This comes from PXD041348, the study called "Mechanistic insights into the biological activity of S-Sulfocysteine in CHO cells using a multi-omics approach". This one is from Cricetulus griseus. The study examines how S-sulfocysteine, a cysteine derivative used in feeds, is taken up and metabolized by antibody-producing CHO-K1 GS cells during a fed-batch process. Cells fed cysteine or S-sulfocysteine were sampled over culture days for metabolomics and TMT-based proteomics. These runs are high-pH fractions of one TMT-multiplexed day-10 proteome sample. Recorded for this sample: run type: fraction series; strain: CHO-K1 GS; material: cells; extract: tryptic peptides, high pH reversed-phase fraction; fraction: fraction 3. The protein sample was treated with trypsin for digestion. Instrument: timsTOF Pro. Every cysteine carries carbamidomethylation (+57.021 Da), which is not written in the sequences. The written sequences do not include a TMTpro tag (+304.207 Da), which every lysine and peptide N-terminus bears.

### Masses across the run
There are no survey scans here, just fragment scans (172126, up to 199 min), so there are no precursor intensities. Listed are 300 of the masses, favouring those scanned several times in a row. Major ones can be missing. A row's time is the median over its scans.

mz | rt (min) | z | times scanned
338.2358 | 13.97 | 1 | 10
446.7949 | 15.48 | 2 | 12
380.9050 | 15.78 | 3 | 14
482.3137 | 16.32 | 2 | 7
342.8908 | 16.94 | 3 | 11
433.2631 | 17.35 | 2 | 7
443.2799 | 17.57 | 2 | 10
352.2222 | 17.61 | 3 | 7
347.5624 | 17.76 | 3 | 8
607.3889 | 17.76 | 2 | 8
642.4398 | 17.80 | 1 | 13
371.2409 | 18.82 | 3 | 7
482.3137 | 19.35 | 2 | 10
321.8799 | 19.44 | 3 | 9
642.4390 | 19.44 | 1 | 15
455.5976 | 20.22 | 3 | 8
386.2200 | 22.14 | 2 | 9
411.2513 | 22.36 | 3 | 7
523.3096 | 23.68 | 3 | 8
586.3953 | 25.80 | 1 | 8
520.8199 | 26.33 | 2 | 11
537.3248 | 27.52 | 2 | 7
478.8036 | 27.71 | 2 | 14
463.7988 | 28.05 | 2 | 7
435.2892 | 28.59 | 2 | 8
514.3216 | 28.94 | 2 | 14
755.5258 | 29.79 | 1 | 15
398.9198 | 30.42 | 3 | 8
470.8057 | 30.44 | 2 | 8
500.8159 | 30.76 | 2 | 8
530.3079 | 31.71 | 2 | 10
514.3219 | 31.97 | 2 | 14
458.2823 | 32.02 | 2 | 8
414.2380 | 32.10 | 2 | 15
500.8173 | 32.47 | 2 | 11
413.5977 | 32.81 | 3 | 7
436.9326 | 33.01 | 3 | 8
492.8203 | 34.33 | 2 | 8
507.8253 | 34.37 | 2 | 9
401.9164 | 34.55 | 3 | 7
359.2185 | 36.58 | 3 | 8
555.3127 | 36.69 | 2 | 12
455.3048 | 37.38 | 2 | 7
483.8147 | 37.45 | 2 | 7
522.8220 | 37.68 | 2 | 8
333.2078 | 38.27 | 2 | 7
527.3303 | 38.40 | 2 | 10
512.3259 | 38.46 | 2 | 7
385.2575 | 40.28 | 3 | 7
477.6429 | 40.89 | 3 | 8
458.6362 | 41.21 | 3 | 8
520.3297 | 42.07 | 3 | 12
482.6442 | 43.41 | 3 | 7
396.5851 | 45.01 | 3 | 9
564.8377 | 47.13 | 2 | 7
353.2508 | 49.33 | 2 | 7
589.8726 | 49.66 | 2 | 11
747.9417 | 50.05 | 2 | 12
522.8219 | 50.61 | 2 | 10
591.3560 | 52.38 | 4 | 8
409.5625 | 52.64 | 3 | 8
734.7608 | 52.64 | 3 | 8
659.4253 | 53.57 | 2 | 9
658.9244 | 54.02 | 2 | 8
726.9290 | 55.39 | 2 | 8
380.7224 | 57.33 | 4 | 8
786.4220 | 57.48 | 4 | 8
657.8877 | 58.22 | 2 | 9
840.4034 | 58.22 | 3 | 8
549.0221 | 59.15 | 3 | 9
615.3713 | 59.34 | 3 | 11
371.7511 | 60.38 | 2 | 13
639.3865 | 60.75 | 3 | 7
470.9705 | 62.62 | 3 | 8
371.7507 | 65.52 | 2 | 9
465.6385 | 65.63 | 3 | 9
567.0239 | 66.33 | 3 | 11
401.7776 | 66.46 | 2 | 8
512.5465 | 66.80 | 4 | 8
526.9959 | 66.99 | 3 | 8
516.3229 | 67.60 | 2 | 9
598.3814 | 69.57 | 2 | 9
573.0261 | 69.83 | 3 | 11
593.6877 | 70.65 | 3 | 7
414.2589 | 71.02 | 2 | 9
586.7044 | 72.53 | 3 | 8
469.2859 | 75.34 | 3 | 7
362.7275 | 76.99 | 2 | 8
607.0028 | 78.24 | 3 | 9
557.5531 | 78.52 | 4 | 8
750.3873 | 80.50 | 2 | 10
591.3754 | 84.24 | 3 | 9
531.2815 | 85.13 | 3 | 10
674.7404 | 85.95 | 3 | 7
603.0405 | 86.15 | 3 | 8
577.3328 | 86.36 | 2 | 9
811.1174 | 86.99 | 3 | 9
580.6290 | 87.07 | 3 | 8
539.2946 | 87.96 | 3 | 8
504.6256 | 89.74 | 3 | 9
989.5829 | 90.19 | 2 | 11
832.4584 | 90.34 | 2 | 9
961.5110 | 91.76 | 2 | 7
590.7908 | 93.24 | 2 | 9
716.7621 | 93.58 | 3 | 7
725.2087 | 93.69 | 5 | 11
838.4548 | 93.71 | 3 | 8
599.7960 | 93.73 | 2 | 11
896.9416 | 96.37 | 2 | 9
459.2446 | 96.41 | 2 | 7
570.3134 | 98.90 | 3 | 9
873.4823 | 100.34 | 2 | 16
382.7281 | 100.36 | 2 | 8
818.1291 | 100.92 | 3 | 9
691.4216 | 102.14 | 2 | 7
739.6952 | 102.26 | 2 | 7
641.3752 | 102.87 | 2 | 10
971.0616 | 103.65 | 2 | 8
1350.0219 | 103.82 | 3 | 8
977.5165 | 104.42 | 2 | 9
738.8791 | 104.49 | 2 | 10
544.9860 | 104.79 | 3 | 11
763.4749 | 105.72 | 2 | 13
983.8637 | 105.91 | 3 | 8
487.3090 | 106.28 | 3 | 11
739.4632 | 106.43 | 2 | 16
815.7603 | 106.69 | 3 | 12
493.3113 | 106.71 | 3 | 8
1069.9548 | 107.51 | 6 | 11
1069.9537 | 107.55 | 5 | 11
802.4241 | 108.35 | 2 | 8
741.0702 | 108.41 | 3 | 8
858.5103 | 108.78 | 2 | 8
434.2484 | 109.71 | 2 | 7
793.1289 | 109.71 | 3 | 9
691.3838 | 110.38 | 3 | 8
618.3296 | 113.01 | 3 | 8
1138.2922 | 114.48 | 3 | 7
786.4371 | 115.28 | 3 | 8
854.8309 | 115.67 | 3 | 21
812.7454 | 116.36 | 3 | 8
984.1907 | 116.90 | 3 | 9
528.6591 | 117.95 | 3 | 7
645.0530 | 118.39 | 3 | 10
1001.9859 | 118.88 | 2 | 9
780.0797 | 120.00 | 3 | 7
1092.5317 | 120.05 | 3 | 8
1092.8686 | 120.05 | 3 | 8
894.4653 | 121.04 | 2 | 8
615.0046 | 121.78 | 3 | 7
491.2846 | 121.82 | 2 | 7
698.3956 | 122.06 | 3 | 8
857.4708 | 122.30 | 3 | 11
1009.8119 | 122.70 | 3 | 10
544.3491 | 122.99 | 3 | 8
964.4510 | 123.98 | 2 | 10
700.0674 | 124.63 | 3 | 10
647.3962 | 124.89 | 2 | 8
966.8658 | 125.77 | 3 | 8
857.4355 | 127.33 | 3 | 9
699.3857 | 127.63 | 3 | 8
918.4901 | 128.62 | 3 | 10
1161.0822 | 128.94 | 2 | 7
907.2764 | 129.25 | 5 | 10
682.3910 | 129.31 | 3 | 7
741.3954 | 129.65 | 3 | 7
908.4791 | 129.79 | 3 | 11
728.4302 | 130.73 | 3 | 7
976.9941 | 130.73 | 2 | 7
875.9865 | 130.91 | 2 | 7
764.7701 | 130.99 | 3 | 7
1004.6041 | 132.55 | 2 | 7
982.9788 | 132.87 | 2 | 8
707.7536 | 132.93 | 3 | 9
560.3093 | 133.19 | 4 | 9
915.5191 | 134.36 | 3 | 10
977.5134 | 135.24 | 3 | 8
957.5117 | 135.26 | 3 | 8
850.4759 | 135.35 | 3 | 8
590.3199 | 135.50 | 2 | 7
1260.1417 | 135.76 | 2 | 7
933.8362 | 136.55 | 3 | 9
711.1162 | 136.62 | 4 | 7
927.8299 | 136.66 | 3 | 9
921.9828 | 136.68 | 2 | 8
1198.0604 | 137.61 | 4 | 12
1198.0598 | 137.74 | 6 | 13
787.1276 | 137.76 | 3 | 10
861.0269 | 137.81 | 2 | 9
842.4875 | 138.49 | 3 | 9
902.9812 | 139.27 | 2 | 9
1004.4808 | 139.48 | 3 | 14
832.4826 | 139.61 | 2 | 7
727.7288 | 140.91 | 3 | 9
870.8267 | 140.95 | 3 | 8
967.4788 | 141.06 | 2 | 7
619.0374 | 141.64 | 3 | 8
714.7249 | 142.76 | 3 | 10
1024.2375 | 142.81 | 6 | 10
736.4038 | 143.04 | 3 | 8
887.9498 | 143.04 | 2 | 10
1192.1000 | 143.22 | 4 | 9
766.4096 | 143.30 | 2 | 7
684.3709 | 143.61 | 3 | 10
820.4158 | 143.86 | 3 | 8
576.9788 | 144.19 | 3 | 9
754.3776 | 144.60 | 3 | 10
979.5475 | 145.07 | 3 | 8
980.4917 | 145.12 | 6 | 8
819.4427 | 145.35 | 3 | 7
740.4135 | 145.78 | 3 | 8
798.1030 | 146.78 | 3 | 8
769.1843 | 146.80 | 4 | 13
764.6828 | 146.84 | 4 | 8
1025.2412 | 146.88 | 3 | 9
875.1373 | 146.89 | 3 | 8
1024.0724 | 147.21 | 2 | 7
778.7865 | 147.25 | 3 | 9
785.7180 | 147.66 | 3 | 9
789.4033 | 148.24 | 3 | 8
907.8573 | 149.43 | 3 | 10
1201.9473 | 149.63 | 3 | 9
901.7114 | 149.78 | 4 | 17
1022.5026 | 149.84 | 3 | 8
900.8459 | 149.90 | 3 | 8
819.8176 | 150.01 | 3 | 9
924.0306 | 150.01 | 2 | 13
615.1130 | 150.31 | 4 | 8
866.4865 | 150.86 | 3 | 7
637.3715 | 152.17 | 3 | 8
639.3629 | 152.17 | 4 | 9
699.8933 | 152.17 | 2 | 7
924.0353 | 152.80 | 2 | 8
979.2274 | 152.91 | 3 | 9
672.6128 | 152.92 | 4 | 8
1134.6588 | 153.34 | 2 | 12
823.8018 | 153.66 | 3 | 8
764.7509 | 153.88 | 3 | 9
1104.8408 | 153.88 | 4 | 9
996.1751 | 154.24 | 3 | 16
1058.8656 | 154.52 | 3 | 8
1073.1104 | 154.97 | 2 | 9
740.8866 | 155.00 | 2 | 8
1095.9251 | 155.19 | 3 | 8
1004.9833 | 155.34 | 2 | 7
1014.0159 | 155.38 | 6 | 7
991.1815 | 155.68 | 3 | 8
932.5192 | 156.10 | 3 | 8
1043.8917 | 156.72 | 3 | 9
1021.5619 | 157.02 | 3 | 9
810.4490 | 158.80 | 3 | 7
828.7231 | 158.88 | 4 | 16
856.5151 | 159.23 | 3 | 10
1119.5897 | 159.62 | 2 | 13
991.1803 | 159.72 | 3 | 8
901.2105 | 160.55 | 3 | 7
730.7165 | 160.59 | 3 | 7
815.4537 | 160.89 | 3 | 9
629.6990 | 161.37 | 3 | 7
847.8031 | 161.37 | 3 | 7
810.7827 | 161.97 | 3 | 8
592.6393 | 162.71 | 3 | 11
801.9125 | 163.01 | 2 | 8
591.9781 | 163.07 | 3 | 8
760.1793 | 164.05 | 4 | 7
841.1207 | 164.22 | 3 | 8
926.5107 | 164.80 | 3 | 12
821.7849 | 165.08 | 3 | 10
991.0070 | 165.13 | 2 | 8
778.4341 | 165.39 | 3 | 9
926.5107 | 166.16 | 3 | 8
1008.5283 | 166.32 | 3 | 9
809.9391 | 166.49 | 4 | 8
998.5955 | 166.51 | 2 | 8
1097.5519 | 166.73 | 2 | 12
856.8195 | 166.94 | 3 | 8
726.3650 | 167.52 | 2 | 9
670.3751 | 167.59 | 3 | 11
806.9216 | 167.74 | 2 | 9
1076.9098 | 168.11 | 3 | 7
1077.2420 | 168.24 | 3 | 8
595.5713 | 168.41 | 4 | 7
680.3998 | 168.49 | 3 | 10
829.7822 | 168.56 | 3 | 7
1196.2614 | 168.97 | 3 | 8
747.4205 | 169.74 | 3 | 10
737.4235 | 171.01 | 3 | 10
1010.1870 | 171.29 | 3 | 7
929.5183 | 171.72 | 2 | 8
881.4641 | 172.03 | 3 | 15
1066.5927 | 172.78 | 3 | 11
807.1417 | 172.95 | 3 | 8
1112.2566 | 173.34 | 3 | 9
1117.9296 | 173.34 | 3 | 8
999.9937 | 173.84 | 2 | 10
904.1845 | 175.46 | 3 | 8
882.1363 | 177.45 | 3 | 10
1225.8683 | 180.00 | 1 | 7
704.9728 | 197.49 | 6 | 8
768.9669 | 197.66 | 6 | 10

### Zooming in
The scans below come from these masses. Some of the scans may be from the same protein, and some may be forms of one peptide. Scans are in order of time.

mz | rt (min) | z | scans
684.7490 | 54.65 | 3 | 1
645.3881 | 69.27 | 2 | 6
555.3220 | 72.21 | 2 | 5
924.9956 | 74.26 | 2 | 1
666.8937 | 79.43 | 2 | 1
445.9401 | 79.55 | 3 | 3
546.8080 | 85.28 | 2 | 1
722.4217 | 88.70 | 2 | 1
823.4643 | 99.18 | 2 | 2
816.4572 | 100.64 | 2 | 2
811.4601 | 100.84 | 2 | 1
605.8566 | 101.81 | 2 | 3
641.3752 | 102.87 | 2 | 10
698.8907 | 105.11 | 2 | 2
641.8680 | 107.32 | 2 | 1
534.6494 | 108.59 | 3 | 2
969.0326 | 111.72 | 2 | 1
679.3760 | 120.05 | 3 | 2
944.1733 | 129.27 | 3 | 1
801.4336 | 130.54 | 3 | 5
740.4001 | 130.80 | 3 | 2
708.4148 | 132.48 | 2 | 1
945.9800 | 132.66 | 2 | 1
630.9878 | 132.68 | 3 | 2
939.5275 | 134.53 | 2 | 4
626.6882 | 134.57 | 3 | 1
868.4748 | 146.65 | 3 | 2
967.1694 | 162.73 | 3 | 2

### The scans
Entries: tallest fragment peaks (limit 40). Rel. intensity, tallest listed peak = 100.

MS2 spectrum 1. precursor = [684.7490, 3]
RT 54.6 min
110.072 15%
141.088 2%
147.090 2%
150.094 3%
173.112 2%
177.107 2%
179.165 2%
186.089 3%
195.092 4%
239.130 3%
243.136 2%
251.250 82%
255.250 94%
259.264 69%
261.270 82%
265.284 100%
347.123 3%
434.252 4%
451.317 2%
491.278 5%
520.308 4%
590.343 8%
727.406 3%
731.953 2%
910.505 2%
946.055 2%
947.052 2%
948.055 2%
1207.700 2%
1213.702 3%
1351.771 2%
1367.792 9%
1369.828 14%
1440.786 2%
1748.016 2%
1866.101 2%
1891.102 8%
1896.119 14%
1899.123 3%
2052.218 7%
Proposed peptide: EGVHGGTLNKK, 0.90
From: Profilin (I79_020488, G3IA72)
Peaks accounted for:
| m/z | ion |
|---|---|
| 110.072 | immonium H |
| 434.252 | b1 |
| 451.317 | y1 |
| 491.278 | b2 |
| 590.343 | b3 |
| 727.406 | b4 |
| 731.953 | y8^2 |
| 2052.218 | parent |

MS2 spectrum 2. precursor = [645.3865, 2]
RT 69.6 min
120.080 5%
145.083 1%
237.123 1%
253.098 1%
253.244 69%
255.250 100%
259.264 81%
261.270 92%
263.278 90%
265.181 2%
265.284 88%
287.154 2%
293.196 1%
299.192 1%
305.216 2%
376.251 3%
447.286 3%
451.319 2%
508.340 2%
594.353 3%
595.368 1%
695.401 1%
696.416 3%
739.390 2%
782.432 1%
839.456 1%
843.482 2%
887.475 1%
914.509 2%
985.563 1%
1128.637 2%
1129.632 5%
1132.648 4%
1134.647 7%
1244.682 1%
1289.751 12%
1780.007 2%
Proposed peptide: AAFTSGK, 0.90
From: Glyceraldehyde-3-phosphate dehydrogenase (GAPDH, P17244)
Peaks accounted for:
| m/z | ion |
|---|---|
| 120.080 | immonium F |
| 376.251 | b1 |
| 447.286 | b2 |
| 451.319 | y1 |
| 508.340 | y2 |
| 594.353 | b3 |
| 595.368 | y3 |
| 695.401 | b4 |
| 696.416 | y4 |
| 782.432 | b5 |
| 839.456 | b6 |
| 843.482 | y5 |
| 914.509 | y6 |

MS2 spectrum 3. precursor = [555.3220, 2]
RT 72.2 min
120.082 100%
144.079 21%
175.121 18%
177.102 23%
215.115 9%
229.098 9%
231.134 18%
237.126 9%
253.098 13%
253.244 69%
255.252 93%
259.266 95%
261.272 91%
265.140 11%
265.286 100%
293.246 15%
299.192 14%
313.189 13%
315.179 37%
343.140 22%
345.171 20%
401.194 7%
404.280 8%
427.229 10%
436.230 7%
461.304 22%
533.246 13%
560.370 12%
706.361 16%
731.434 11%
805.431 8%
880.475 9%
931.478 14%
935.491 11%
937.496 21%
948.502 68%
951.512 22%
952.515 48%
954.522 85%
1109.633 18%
Proposed peptide: VGVNGFGR, 0.99
From: Glyceraldehyde-3-phosphate dehydrogenase (GAPDH, P17244)
Peaks accounted for:
| m/z | ion |
|---|---|
| 120.082 | immonium F |
| 175.121 | y1 |
| 215.115 | y2-NH3 |
| 345.171 | y7-NH3^2 |
| 404.280 | b1 |
| 436.230 | y4 |
| 461.304 | b2 |
| 533.246 | y5-NH3 |
| 560.370 | b3 |
| 706.361 | y7 |
| 731.434 | b5 |
| 1109.633 | parent |

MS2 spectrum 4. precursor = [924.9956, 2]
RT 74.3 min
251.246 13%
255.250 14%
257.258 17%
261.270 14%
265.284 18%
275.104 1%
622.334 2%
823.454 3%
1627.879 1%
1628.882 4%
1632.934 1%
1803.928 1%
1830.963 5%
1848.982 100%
Proposed peptide: no peptide assigned

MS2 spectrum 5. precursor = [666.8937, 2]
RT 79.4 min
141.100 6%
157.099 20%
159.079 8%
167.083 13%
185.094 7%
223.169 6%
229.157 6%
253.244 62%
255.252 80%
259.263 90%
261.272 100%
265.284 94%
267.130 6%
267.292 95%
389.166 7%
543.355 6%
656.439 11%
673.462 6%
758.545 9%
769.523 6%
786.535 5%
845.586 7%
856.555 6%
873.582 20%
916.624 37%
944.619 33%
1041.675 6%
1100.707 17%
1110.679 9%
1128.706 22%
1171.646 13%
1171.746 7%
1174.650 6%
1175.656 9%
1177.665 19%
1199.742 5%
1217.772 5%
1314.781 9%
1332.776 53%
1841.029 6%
Proposed peptide: RVIISAPSAD, 0.65 or RVILSAPSAD, 0.25
I/L variants: identical fragment masses.
From: Glyceraldehyde-3-phosphate dehydrogenase (GAPDH, P17244)
Peaks accounted for (first sequence):
| m/z | ion |
|---|---|
| 389.166 | y4 |
| 543.355 | b2-NH3 |
| 656.439 | b3-NH3 |
| 673.462 | b3 |
| 769.523 | b4-NH3 |
| 845.586 | a5 |
| 856.555 | b5-NH3 |
| 873.582 | b5 |
| 916.624 | a6 |
| 944.619 | b6 |
| 1041.675 | b7 |
| 1100.707 | a8 |
| 1128.706 | b8 |
| 1171.746 | a9 |
| 1199.742 | b9 |
| 1332.776 | parent |

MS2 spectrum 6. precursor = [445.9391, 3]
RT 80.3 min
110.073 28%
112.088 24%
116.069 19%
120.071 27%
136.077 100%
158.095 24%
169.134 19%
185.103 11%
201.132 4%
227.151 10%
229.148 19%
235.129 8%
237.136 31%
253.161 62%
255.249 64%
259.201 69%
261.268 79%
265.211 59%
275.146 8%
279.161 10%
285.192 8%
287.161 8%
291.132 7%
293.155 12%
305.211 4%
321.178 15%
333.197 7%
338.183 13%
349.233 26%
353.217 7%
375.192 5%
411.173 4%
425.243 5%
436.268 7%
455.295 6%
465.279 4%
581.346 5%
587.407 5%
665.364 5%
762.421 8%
Proposed peptide: IRPVLDYR, 0.95
From: Cap-specific mRNA (nucleoside-2'-O-)-methyltransferase 1 (Cmtr1, G3HKE3)
Peaks accounted for:
| m/z | ion |
|---|---|
| 112.088 | immonium R-NH3 |
| 136.077 | immonium Y |
| 158.095 | y1-NH3 |
| 338.183 | y2 |
| 581.346 | b7^2 |
| 665.364 | y5 |
| 762.421 | y6 |

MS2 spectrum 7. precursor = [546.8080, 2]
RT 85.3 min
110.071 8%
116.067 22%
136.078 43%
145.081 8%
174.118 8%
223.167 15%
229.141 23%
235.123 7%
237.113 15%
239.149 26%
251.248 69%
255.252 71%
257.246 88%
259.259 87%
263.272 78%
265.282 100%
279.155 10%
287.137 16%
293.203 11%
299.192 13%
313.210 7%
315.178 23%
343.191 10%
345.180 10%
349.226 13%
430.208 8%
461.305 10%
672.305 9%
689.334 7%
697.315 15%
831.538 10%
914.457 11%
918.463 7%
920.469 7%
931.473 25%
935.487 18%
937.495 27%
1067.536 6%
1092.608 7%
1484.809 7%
Proposed peptide: VGVN[-17.0265]GFGR, 0.35
From: Glyceraldehyde-3-phosphate dehydrogenase (GAPDH, P17244), if the peptide is right
Peaks accounted for:
| m/z | ion |
|---|---|
| 461.305 | b2 |
| 672.305 | y7-NH3 |
| 689.334 | y7 |
| 1092.608 | parent |

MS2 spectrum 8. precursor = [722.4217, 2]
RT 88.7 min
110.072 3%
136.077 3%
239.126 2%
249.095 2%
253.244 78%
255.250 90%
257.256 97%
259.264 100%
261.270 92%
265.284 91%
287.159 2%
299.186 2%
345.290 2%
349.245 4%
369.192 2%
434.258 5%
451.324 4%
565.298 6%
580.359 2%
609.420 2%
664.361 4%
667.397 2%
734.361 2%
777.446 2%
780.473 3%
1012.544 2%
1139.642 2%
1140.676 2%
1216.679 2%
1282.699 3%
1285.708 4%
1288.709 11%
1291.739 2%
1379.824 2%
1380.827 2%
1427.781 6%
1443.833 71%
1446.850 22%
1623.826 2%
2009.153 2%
Proposed peptide: EMVLSEK, 0.90
From: a variant or close relative of Transcriptional regulator ATRX (H671_xg20278, A0A061HUQ5)
Peaks accounted for:
| m/z | ion |
|---|---|
| 434.258 | b1 |
| 451.324 | y1 |
| 565.298 | b2 |
| 580.359 | y2 |
| 664.361 | b3 |
| 667.397 | y3 |
| 777.446 | b4 |
| 780.473 | y4 |
| 1443.833 | parent |

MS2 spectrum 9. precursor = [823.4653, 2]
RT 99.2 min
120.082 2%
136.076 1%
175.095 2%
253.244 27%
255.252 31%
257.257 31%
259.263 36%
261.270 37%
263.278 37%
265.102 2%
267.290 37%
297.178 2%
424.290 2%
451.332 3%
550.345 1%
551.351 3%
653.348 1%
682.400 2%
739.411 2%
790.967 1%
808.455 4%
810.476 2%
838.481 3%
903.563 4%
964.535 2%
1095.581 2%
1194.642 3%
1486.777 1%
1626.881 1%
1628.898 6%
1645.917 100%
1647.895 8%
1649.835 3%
Proposed peptide: FVMGVNQN[+0.9840]K, 0.45 or FVMGVNQ[+0.9840]NK, 0.20 or FVMGVN[+0.9840]QNK, 0.15
Localization is not certain.
From: a variant or close relative of Glyceraldehyde-3-phosphate dehydrogenase (GAPDH, P17244), if the peptide is right
Peaks accounted for (first sequence):
| m/z | ion |
|---|---|
| 120.082 | immonium F |
| 424.290 | a1 |
| 551.351 | b2 |
| 682.400 | b3 |
| 739.411 | b4 |
| 808.455 | y4 |
| 838.481 | b5 |
| 964.535 | y6 |
| 1095.581 | y7 |
| 1194.642 | y8 |
| 1645.917 | parent |

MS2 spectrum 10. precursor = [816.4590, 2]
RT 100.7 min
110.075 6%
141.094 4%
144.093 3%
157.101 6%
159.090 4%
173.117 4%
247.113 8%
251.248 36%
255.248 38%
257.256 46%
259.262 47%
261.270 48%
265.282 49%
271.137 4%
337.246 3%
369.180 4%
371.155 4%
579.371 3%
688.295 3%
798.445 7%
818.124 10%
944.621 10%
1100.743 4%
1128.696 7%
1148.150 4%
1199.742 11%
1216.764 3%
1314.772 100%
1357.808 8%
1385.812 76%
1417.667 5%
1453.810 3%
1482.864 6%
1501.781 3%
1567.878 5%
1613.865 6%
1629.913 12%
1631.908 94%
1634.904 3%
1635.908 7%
Proposed peptide: RVIISAPSADAPM, 0.70 or RVILSAPSADAPM, 0.25
I/L variants: identical fragment masses.
From: Glyceraldehyde-3-phosphate dehydrogenase (GAPDH, P17244)
Peaks accounted for (first sequence):
| m/z | ion |
|---|---|
| 247.113 | y2 |
| 371.155 | internal PSAD |
| 688.295 | y7 |
| 944.621 | b6 |
| 1128.696 | b8 |
| 1199.742 | b9 |
| 1314.772 | b10 |
| 1357.808 | a11 |
| 1385.812 | b11 |
| 1482.864 | b12 |
| 1631.908 | parent |

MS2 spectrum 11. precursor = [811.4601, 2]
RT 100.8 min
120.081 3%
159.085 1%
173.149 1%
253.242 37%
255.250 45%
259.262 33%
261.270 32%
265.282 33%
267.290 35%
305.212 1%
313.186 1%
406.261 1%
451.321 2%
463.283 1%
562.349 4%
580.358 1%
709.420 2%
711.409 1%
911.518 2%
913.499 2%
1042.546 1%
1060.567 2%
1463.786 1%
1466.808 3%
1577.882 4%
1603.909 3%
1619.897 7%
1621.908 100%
Proposed peptide: TGVFTTMEK, 0.90
From: Glyceraldehyde-3-phosphate dehydrogenase (GAPDH, P17244)
Peaks accounted for:
| m/z | ion |
|---|---|
| 120.081 | immonium F |
| 305.212 | whole tag |
| 406.261 | b1 |
| 451.321 | y1 |
| 463.283 | b2 |
| 562.349 | b3 |
| 580.358 | y2 |
| 709.420 | b4 |
| 711.409 | y3 |
| 911.518 | b6 |
| 913.499 | y5 |
| 1042.546 | b7 |
| 1060.567 | y6 |
| 1621.908 | parent |

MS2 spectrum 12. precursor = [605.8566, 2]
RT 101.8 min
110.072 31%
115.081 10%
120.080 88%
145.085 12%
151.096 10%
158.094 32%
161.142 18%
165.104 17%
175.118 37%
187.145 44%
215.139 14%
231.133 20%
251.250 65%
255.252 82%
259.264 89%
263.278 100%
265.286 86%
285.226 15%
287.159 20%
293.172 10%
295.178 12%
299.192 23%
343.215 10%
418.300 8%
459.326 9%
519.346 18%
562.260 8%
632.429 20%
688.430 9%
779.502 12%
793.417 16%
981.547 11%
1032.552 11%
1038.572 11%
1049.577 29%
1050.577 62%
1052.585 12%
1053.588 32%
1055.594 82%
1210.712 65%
Proposed peptide: ITIFQER, 0.80
From: Glyceraldehyde-3-phosphate dehydrogenase (GAPDH, P17244), if the peptide is right
Peaks accounted for:
| m/z | ion |
|---|---|
| 120.080 | immonium F |
| 158.094 | y1-NH3 |
| 175.118 | y1 |
| 418.300 | b1 |
| 519.346 | b2 |
| 562.260 | y4-NH3 |
| 632.429 | b3 |
| 779.502 | b4 |
| 793.417 | y6 |
| 1210.712 | parent |

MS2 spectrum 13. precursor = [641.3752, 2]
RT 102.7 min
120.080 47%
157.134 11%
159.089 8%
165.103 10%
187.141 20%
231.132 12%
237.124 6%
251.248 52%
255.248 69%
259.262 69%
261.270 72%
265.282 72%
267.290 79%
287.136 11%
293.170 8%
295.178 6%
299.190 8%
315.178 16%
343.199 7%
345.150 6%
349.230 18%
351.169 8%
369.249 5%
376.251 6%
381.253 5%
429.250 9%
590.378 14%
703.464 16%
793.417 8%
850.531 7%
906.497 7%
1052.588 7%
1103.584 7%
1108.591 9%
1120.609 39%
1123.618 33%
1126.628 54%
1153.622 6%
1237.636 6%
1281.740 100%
Proposed peptide: AITIFQER, 0.90
From: Glyceraldehyde-3-phosphate dehydrogenase (GAPDH, P17244)
Peaks accounted for:
| m/z | ion |
|---|---|
| 120.080 | immonium F |
| 287.136 | y2-NH3 |
| 376.251 | b1 |
| 590.378 | b3 |
| 703.464 | b4 |
| 793.417 | y6 |
| 850.531 | b5 |
| 906.497 | y7 |
| 1281.740 | parent |

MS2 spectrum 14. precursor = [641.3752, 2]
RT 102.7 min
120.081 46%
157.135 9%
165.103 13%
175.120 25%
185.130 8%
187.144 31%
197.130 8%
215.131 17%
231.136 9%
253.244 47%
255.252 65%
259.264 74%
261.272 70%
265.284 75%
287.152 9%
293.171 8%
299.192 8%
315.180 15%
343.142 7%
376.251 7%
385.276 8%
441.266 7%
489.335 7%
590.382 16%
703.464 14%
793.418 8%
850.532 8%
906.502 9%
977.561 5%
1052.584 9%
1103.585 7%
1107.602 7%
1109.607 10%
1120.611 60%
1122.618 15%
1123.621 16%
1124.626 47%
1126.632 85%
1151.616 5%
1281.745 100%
The same precursor as scan 13 and at about the same time. Recurring here: that scan's b1, b3, b4, b5, y6 and y7.
Proposed peptide: AITIFQER, 0.90
From: Glyceraldehyde-3-phosphate dehydrogenase (GAPDH, P17244)
Peaks accounted for:
| m/z | ion |
|---|---|
| 120.081 | immonium F |
| 175.120 | y1 |
| 376.251 | b1 |
| 489.335 | b2 |
| 590.382 | b3 |
| 703.464 | b4 |
| 793.418 | y6 |
| 850.532 | b5 |
| 906.502 | y7 |
| 1281.745 | parent |

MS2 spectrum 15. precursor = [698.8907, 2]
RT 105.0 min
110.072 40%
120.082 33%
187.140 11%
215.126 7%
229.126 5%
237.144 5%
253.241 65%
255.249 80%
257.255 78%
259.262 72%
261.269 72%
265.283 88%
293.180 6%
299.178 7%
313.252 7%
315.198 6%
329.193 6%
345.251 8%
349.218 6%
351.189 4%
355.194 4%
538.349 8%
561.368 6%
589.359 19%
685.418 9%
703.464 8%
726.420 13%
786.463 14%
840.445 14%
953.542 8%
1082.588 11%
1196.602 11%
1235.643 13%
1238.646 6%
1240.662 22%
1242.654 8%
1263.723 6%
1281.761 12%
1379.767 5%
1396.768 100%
Proposed peptide: AITIFQERD, 0.30
From: Glyceraldehyde-3-phosphate dehydrogenase (GAPDH, P17244), if the peptide is right
Peaks accounted for:
| m/z | ion |
|---|---|
| 120.082 | immonium F |
| 703.464 | b4 |
| 1263.723 | b8 |
| 1396.768 | parent |

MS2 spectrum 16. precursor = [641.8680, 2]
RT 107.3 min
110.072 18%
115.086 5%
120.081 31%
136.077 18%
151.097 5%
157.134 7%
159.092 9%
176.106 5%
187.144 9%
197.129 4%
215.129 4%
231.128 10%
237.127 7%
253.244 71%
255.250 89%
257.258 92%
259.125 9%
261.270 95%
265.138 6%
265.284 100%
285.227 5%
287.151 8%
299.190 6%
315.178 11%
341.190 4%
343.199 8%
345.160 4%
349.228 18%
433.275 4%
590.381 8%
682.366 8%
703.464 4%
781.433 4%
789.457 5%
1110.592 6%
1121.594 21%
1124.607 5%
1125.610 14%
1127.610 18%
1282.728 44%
Proposed peptide: none found

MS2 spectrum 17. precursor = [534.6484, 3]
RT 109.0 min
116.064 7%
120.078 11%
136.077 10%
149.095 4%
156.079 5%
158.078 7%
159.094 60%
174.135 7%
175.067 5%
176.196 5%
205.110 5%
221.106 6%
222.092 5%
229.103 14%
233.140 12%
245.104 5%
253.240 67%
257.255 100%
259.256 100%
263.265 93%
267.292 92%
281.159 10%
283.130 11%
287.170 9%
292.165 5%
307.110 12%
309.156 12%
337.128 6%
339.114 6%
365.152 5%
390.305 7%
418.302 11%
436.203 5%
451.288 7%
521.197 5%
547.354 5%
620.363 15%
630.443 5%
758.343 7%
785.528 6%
Proposed peptide: SVEMSIISK, 0.40
From: Transcriptional regulator ATRX (H671_xg20278, A0A061HUQ5), if the peptide is right
Peaks accounted for:
| m/z | ion |
|---|---|
| 620.363 | b3 |

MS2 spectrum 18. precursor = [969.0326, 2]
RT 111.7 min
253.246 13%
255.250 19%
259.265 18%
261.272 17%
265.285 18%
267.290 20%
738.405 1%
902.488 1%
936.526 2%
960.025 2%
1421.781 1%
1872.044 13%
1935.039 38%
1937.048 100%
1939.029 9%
Proposed peptide: VESTGVFTTMEK, 0.60
From: Glyceraldehyde-3-phosphate dehydrogenase (GAPDH, P17244), if the peptide is right
Peaks accounted for:
| m/z | ion |
|---|---|
| 960.025 | parent-H2O^2 |
| 1937.048 | parent |

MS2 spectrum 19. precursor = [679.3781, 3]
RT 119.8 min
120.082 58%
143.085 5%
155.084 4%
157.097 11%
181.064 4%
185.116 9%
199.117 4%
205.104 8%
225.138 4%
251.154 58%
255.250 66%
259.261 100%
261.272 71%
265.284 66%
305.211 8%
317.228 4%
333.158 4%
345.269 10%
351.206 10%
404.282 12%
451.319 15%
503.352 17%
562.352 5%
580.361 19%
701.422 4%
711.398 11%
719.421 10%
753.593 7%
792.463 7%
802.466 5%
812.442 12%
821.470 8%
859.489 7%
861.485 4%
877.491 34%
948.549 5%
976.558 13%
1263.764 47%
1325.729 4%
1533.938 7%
Against scan 11, the neutral mass is about 414.21 Da heavier. Recurring here: that scan's y1, y2 and y3. Moved by the same mass: that scan's b2 to 877.491 (b6 here), b3 to 976.558 (b7 here), b6 to 1325.729 (b10 here).
Proposed peptide: VVESTGVFTTMEK, 0.99
From: Glyceraldehyde-3-phosphate dehydrogenase (GAPDH, P17244)
Peaks accounted for:
| m/z | ion |
|---|---|
| 120.082 | immonium F |
| 305.211 | whole tag |
| 404.282 | b1 |
| 451.319 | y1 |
| 503.352 | b2 |
| 562.352 | y2-H2O |
| 580.361 | y2 |
| 701.422 | b4-H2O |
| 711.398 | y3 |
| 719.421 | b4 |
| 802.466 | b5-H2O |
| 812.442 | y4 |
| 859.489 | b6-H2O |
| 877.491 | b6 |
| 976.558 | b7 |
| 1325.729 | b10 |

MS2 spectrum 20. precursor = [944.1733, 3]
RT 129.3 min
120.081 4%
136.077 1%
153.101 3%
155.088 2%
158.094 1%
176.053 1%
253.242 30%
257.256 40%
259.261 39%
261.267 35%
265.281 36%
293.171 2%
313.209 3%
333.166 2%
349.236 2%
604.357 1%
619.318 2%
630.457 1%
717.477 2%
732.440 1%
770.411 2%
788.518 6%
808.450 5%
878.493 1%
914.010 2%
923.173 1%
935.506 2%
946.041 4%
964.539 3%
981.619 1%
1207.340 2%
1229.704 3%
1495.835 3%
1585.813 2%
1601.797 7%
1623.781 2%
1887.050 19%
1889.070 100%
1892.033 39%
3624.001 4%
Proposed peptide: VIISSPSADAPMFVM[+15.9949]GVNQDK, 0.40 or VIISSPSADAPM[+15.9949]FVMGVNQDK, 0.15
Localization is not certain.
From: a variant or close relative of Glyceraldehyde-3-phosphate dehydrogenase (GAPDH, P17244), if the peptide is right
Peaks accounted for (first sequence):
| m/z | ion |
|---|---|
| 120.081 | immonium F |
| 630.457 | b3 |
| 717.477 | b4 |
| 808.450 | y4 |
| 964.539 | y6 |
| 1585.813 | y11 |

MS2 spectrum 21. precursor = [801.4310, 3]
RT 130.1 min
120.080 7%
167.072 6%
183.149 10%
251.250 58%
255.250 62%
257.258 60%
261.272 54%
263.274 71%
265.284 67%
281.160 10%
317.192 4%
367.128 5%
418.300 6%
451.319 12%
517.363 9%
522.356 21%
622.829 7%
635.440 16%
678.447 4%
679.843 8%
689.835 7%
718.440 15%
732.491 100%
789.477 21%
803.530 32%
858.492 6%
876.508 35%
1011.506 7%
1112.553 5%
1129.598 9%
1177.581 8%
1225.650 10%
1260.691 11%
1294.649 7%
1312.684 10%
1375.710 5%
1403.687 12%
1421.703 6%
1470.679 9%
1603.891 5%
Proposed peptide: IVSNASCTTNCSAPLAK, 0.99
From: a variant or close relative of Glyceraldehyde-3-phosphate dehydrogenase (GAPDH, P17244)
Peaks accounted for:
| m/z | ion |
|---|---|
| 418.300 | b1 |
| 451.319 | y1 |
| 517.363 | b2 |
| 522.356 | y2 |
| 635.440 | y3 |
| 718.440 | b4 |
| 732.491 | y4 |
| 789.477 | b5 |
| 803.530 | y5 |
| 858.492 | b6-H2O |
| 876.508 | b6 |

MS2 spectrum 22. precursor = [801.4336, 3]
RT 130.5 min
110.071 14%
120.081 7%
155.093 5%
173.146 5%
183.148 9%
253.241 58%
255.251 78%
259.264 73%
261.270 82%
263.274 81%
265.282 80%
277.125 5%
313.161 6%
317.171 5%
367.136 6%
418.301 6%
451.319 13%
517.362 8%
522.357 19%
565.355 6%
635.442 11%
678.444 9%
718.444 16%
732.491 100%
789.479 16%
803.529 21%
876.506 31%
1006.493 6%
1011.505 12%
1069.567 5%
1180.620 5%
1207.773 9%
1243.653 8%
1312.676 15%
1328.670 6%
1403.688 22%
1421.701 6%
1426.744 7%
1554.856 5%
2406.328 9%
The same precursor as scan 21 and at about the same time. Recurring here: that scan's b4, b5, b6, y1, y2, y3, y4 and y5.
Proposed peptide: IVSNASCTTNCSAPLAK, 0.90
From: a variant or close relative of Glyceraldehyde-3-phosphate dehydrogenase (GAPDH, P17244)
Peaks accounted for:
| m/z | ion |
|---|---|
| 418.301 | b1 |
| 451.319 | y1 |
| 517.362 | b2 |
| 522.357 | y2 |
| 635.442 | y3 |
| 718.444 | b4 |
| 732.491 | y4 |
| 789.479 | b5 |
| 803.529 | y5 |
| 876.506 | b6 |

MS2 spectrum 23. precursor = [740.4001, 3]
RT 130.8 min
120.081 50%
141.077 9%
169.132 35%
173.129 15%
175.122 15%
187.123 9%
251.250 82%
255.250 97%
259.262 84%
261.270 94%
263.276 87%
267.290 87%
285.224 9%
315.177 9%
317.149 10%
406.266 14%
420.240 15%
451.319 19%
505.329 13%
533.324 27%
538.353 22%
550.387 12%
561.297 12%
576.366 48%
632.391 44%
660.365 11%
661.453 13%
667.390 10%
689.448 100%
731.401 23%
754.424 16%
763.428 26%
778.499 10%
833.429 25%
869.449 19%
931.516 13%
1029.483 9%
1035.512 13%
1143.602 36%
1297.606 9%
Proposed peptide: LSAIPVSAFCDSESK, 0.99
From: cysteine-S-conjugate beta-lyase (I79_018234, G3I459)
Peaks accounted for:
| m/z | ion |
|---|---|
| 120.081 | immonium F |
| 451.319 | y1 |
| 505.329 | b2 |
| 538.353 | y2 |
| 576.366 | b3 |
| 661.453 | a4 |
| 667.390 | y3 |
| 689.448 | b4 |
| 754.424 | y4 |
| 869.449 | y5 |
| 1029.483 | y6 |

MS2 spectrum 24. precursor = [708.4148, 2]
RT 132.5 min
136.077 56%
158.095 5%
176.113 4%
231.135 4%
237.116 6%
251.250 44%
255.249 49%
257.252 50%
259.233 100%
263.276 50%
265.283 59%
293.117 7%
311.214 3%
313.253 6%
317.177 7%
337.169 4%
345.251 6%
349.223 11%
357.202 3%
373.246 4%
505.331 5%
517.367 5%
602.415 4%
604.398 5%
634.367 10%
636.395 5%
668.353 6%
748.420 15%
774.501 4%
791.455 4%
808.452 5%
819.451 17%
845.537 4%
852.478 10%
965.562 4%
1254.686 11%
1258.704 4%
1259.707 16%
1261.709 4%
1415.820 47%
Proposed peptide: AYELALYLR, 0.90
From: Profilin (I79_020488, G3IA72)
Peaks accounted for:
| m/z | ion |
|---|---|
| 136.077 | immonium Y |
| 158.095 | y1-NH3 |
| 668.353 | b3 |
| 852.478 | b5 |
| 965.562 | b6 |
| 1415.820 | parent |
Apparently also in the isolation window: LVSIGAEEIVDGNAK, 3+, precursor 708.41. Ions: b2 517.367, b3 604.398, b5 774.501, y5 808.452, b6 845.537

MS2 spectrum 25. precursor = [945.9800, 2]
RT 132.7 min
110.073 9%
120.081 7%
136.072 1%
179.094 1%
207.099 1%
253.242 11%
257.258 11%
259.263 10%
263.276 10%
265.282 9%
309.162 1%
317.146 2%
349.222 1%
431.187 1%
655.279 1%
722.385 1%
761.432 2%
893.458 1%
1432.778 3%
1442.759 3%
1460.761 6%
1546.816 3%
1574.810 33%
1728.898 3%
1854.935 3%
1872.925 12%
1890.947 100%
Proposed peptide: EDVLSFIQSHNPGGS, 0.90
From: Cap-specific mRNA (nucleoside-2'-O-)-methyltransferase 1 (Cmtr1, G3HKE3)
Peaks accounted for:
| m/z | ion |
|---|---|
| 110.073 | immonium H |
| 120.081 | immonium F |
| 317.146 | y4 |
| 431.187 | y5 |
| 655.279 | y7 |
| 722.385 | b10-NH3^2 |
| 761.432 | b4 |
| 893.458 | b14^2 |
| 1432.778 | a10 |
| 1442.759 | b10-H2O |
| 1460.761 | b10 |
| 1546.816 | a11 |
| 1574.810 | b11 |
| 1728.898 | b13 |
| 1890.947 | parent |

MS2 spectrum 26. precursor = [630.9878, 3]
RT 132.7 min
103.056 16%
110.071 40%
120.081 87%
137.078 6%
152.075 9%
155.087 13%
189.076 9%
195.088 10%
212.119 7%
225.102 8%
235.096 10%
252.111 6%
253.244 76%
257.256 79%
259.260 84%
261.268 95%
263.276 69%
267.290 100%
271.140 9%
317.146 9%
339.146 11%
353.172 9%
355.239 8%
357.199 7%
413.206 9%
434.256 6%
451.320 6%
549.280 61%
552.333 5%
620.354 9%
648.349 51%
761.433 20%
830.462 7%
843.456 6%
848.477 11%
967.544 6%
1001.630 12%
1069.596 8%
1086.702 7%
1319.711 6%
Proposed peptide: EDVLSFIQSHNPGGS, 0.90
From: Cap-specific mRNA (nucleoside-2'-O-)-methyltransferase 1 (Cmtr1, G3HKE3)
Peaks accounted for:
| m/z | ion |
|---|---|
| 110.071 | immonium H |
| 120.081 | immonium F |
| 317.146 | y4 |
| 434.256 | b1 |
| 549.280 | b2 |
| 620.354 | a3 |
| 648.349 | b3 |
| 761.433 | b4 |
| 830.462 | b5-H2O |
| 848.477 | b5 |

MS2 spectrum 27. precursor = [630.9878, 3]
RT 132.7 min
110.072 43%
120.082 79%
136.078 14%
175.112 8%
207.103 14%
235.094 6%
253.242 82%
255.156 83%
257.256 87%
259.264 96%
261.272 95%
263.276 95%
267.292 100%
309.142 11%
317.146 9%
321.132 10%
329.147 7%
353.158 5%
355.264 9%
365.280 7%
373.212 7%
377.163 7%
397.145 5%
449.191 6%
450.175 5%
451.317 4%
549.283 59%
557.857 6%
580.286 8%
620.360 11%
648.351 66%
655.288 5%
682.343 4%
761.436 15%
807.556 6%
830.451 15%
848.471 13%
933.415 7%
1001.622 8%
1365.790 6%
The same precursor as scan 26 and at about the same time. Recurring here: scan 26's b2, b3, b4, b5 and y4.
Proposed peptide: EDVLSFIQSHNPGGS, 0.90
From: Cap-specific mRNA (nucleoside-2'-O-)-methyltransferase 1 (Cmtr1, G3HKE3)
Peaks accounted for:
| m/z | ion |
|---|---|
| 110.072 | immonium H |
| 120.082 | immonium F |
| 317.146 | y4 |
| 353.158 | internal QSH |
| 549.283 | b2 |
| 620.360 | a3 |
| 648.351 | b3 |
| 655.288 | y7 |
| 761.436 | b4 |
| 830.451 | b5-H2O |
| 848.471 | b5 |

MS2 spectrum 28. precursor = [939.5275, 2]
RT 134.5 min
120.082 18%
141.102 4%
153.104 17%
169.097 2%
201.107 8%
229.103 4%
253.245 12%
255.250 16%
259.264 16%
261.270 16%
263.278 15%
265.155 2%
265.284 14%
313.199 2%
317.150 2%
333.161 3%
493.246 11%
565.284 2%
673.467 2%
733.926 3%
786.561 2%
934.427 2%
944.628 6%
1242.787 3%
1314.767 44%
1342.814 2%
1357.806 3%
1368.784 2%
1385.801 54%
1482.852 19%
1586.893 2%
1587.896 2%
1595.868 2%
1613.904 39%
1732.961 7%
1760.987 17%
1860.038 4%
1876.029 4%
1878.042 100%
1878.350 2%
Proposed peptide: RVIISAPSADAPMFV, 0.75 or RVILSAPSADAPMFV, 0.25
I/L variants: identical fragment masses.
From: Glyceraldehyde-3-phosphate dehydrogenase (GAPDH, P17244)
Peaks accounted for (first sequence):
| m/z | ion |
|---|---|
| 120.082 | immonium F |
| 141.102 | internal AP-CO |
| 169.097 | internal AP |
| 265.155 | y2 |
| 493.246 | y4 |
| 673.467 | b3 |
| 786.561 | b4 |
| 934.427 | y9 |
| 944.628 | b6 |
| 1314.767 | b10 |
| 1357.806 | a11 |
| 1368.784 | b11-NH3 |
| 1385.801 | b11 |
| 1482.852 | b12 |
| 1595.868 | b13-H2O |
| 1613.904 | b13 |
| 1732.961 | a14 |
| 1760.987 | b14 |
| 1878.042 | parent |

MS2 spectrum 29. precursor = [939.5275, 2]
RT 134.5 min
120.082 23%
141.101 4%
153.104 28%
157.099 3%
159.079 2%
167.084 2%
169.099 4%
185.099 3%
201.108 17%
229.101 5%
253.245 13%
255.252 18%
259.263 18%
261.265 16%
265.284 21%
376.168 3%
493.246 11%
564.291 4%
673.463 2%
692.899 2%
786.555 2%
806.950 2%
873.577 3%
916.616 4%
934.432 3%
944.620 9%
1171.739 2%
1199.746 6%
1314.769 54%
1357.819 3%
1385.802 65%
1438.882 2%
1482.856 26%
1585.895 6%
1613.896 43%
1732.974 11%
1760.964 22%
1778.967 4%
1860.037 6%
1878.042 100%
Proposed peptide: RVIISAPSADAPMFV, 0.75 or RVILSAPSADAPMFV, 0.25
I/L variants: identical fragment masses.
From: Glyceraldehyde-3-phosphate dehydrogenase (GAPDH, P17244)
Peaks accounted for (first sequence):
| m/z | ion |
|---|---|
| 120.082 | immonium F |
| 229.101 | internal PM |
| 376.168 | internal PMF |
| 493.246 | y4 |
| 673.463 | b3 |
| 786.555 | b4 |
| 873.577 | b5 |
| 934.432 | y9 |
| 944.620 | b6 |
| 1171.739 | a9 |
| 1199.746 | b9 |
| 1314.769 | b10 |
| 1385.802 | b11 |
| 1482.856 | b12 |
| 1585.895 | a13 |
| 1613.896 | b13 |
| 1732.974 | a14 |
| 1760.964 | b14 |
| 1878.042 | parent |

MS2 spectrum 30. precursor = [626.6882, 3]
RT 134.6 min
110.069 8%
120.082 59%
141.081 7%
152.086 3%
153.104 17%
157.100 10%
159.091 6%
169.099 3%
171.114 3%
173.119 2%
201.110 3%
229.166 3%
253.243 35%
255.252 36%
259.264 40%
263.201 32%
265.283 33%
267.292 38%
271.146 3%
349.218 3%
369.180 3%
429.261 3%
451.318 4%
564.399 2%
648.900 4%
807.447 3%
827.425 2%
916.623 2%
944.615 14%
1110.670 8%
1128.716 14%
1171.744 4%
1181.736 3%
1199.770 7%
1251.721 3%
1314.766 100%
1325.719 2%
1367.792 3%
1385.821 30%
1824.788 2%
Proposed peptide: RVIISAPSADAPMFV, 0.70 or RVILSAPSADAPMFV, 0.20
I/L variants: identical fragment masses.
From: Glyceraldehyde-3-phosphate dehydrogenase (GAPDH, P17244)
Peaks accounted for (first sequence):
| m/z | ion |
|---|---|
| 120.082 | immonium F |
| 807.447 | b13^2 |
| 916.623 | a6 |
| 944.615 | b6 |
| 1128.716 | b8 |
| 1181.736 | b9-H2O |
| 1314.766 | b10 |
| 1367.792 | b11-H2O |
| 1385.821 | b11 |

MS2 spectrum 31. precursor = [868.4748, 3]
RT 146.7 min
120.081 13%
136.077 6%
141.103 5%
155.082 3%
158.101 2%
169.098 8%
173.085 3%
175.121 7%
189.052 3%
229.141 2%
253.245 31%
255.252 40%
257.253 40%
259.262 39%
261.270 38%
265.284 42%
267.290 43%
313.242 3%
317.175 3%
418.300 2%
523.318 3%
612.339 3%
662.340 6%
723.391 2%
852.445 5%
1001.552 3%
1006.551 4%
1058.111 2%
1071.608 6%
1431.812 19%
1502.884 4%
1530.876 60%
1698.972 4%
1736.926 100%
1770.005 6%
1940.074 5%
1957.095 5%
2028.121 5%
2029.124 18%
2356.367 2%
Proposed peptide: FAAEEFKVPAATSAIITND, 0.99
From: Ubiquitin-fold modifier 1 (H671_1g3090, A0A061IM83)
Peaks accounted for:
| m/z | ion |
|---|---|
| 120.081 | immonium F |
| 523.318 | b2 |
| 723.391 | b4 |
| 852.445 | b5 |
| 1006.551 | b14-NH3^2 |
| 1071.608 | b15^2 |
| 1431.812 | b7 |
| 1502.884 | a8 |
| 1530.876 | b8 |
| 1698.972 | b10 |
| 1770.005 | b11 |
| 1940.074 | b13-H2O |
| 2029.124 | b14 |
| 2356.367 | b17 |

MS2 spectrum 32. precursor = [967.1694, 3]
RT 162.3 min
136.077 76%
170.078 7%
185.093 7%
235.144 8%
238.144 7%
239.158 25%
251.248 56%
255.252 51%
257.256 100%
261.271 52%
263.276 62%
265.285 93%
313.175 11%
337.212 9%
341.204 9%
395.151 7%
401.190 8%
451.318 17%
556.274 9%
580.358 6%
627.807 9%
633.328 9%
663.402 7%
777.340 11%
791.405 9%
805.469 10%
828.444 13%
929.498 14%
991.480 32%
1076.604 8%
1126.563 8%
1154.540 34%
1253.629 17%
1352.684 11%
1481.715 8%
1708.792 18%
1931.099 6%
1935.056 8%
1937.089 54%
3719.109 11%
Proposed peptide: WGDAGAEYVVESTGIFTTMEK, 0.90
From: a variant or close relative of Glyceraldehyde-3-phosphate dehydrogenase (GAPDH, P17244)
Peaks accounted for:
| m/z | ion |
|---|---|
| 136.077 | immonium Y |
| 451.318 | y1 |
| 580.358 | y2 |
| 791.405 | b5 |
| 991.480 | b7 |
| 1154.540 | b8 |
| 1253.629 | b9 |
| 1352.684 | b10 |
| 1481.715 | b11 |
| 1708.792 | b14-H2O |

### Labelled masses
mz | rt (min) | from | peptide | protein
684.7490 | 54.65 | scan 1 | EGVHGGTLNKK | Profilin (G3IA72)
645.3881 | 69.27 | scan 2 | AAFTSGK | GAPDH
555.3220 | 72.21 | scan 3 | VGVNGFGR | GAPDH
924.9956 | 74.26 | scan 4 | unlabelled | -
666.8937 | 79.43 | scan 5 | RVIISAPSAD (I or L uncertain) | GAPDH
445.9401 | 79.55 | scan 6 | IRPVLDYR | Cmtr1
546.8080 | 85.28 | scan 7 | VGVN[-17.0265]GFGR (only a guess) | GAPDH, if the peptide is right
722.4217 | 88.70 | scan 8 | EMVLSEK | a variant or close relative of Transcriptional regulator ATRX (A0A061HUQ5)
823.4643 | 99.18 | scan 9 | FVMGVNQN[+0.9840]K (only a guess) | a variant or close relative of GAPDH, if the peptide is right
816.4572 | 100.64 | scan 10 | RVIISAPSADAPM (I or L uncertain) | GAPDH
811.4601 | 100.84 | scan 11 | TGVFTTMEK | GAPDH
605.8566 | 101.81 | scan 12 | ITIFQER (uncertain) | GAPDH, if the peptide is right
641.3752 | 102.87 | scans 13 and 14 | AITIFQER | GAPDH
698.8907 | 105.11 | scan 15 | AITIFQERD (only a guess) | GAPDH, if the peptide is right
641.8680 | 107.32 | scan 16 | unlabelled | -
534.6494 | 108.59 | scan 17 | SVEMSIISK (only a guess) | Transcriptional regulator ATRX (A0A061HUQ5), if the peptide is right
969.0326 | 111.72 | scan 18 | VESTGVFTTMEK (uncertain) | GAPDH, if the peptide is right
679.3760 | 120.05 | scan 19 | VVESTGVFTTMEK | GAPDH
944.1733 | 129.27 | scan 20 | VIISSPSADAPMFVM[+15.9949]GVNQDK (only a guess) | a variant or close relative of GAPDH, if the peptide is right
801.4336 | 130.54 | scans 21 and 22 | IVSNASCTTNCSAPLAK | a variant or close relative of GAPDH
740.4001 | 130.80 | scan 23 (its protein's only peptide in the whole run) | LSAIPVSAFCDSESK | cysteine-S-conjugate beta-lyase (G3I459) (rests on one peptide)
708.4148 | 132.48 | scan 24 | AYELALYLR | Profilin (G3IA72)
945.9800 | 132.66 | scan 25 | EDVLSFIQSHNPGGS | Cmtr1
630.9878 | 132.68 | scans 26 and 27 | EDVLSFIQSHNPGGS | Cmtr1
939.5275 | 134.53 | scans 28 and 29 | RVIISAPSADAPMFV (I or L uncertain) | GAPDH
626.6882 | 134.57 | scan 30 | RVIISAPSADAPMFV (I or L uncertain) | GAPDH
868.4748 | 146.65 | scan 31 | FAAEEFKVPAATSAIITND | Ubiquitin-fold modifier 1 (A0A061IM83)
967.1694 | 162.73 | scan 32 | WGDAGAEYVVESTGIFTTMEK | a variant or close relative of GAPDH

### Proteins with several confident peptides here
- Scans 1 and 24: 2 peptides of Profilin (I79_020488, G3IA72). These scans cover residues 68-87 of its 91 residues.
- Scans 2, 3, 5, 10, 11, 13, 14, 19, 21, 22, 28, 29, 30 and 32: 10 peptides of Glyceraldehyde-3-phosphate dehydrogenase (GAPDH, P17244) or of its close relatives. Scans 7, 9, 12, 15, 18 and 20 may belong here too.
- Scans 6, 25, 26 and 27: 2 peptides of Cap-specific mRNA (nucleoside-2'-O-)-methyltransferase 1 (Cmtr1, G3HKE3). These scans cover residues 580-587 and 819-833 of its 833 residues.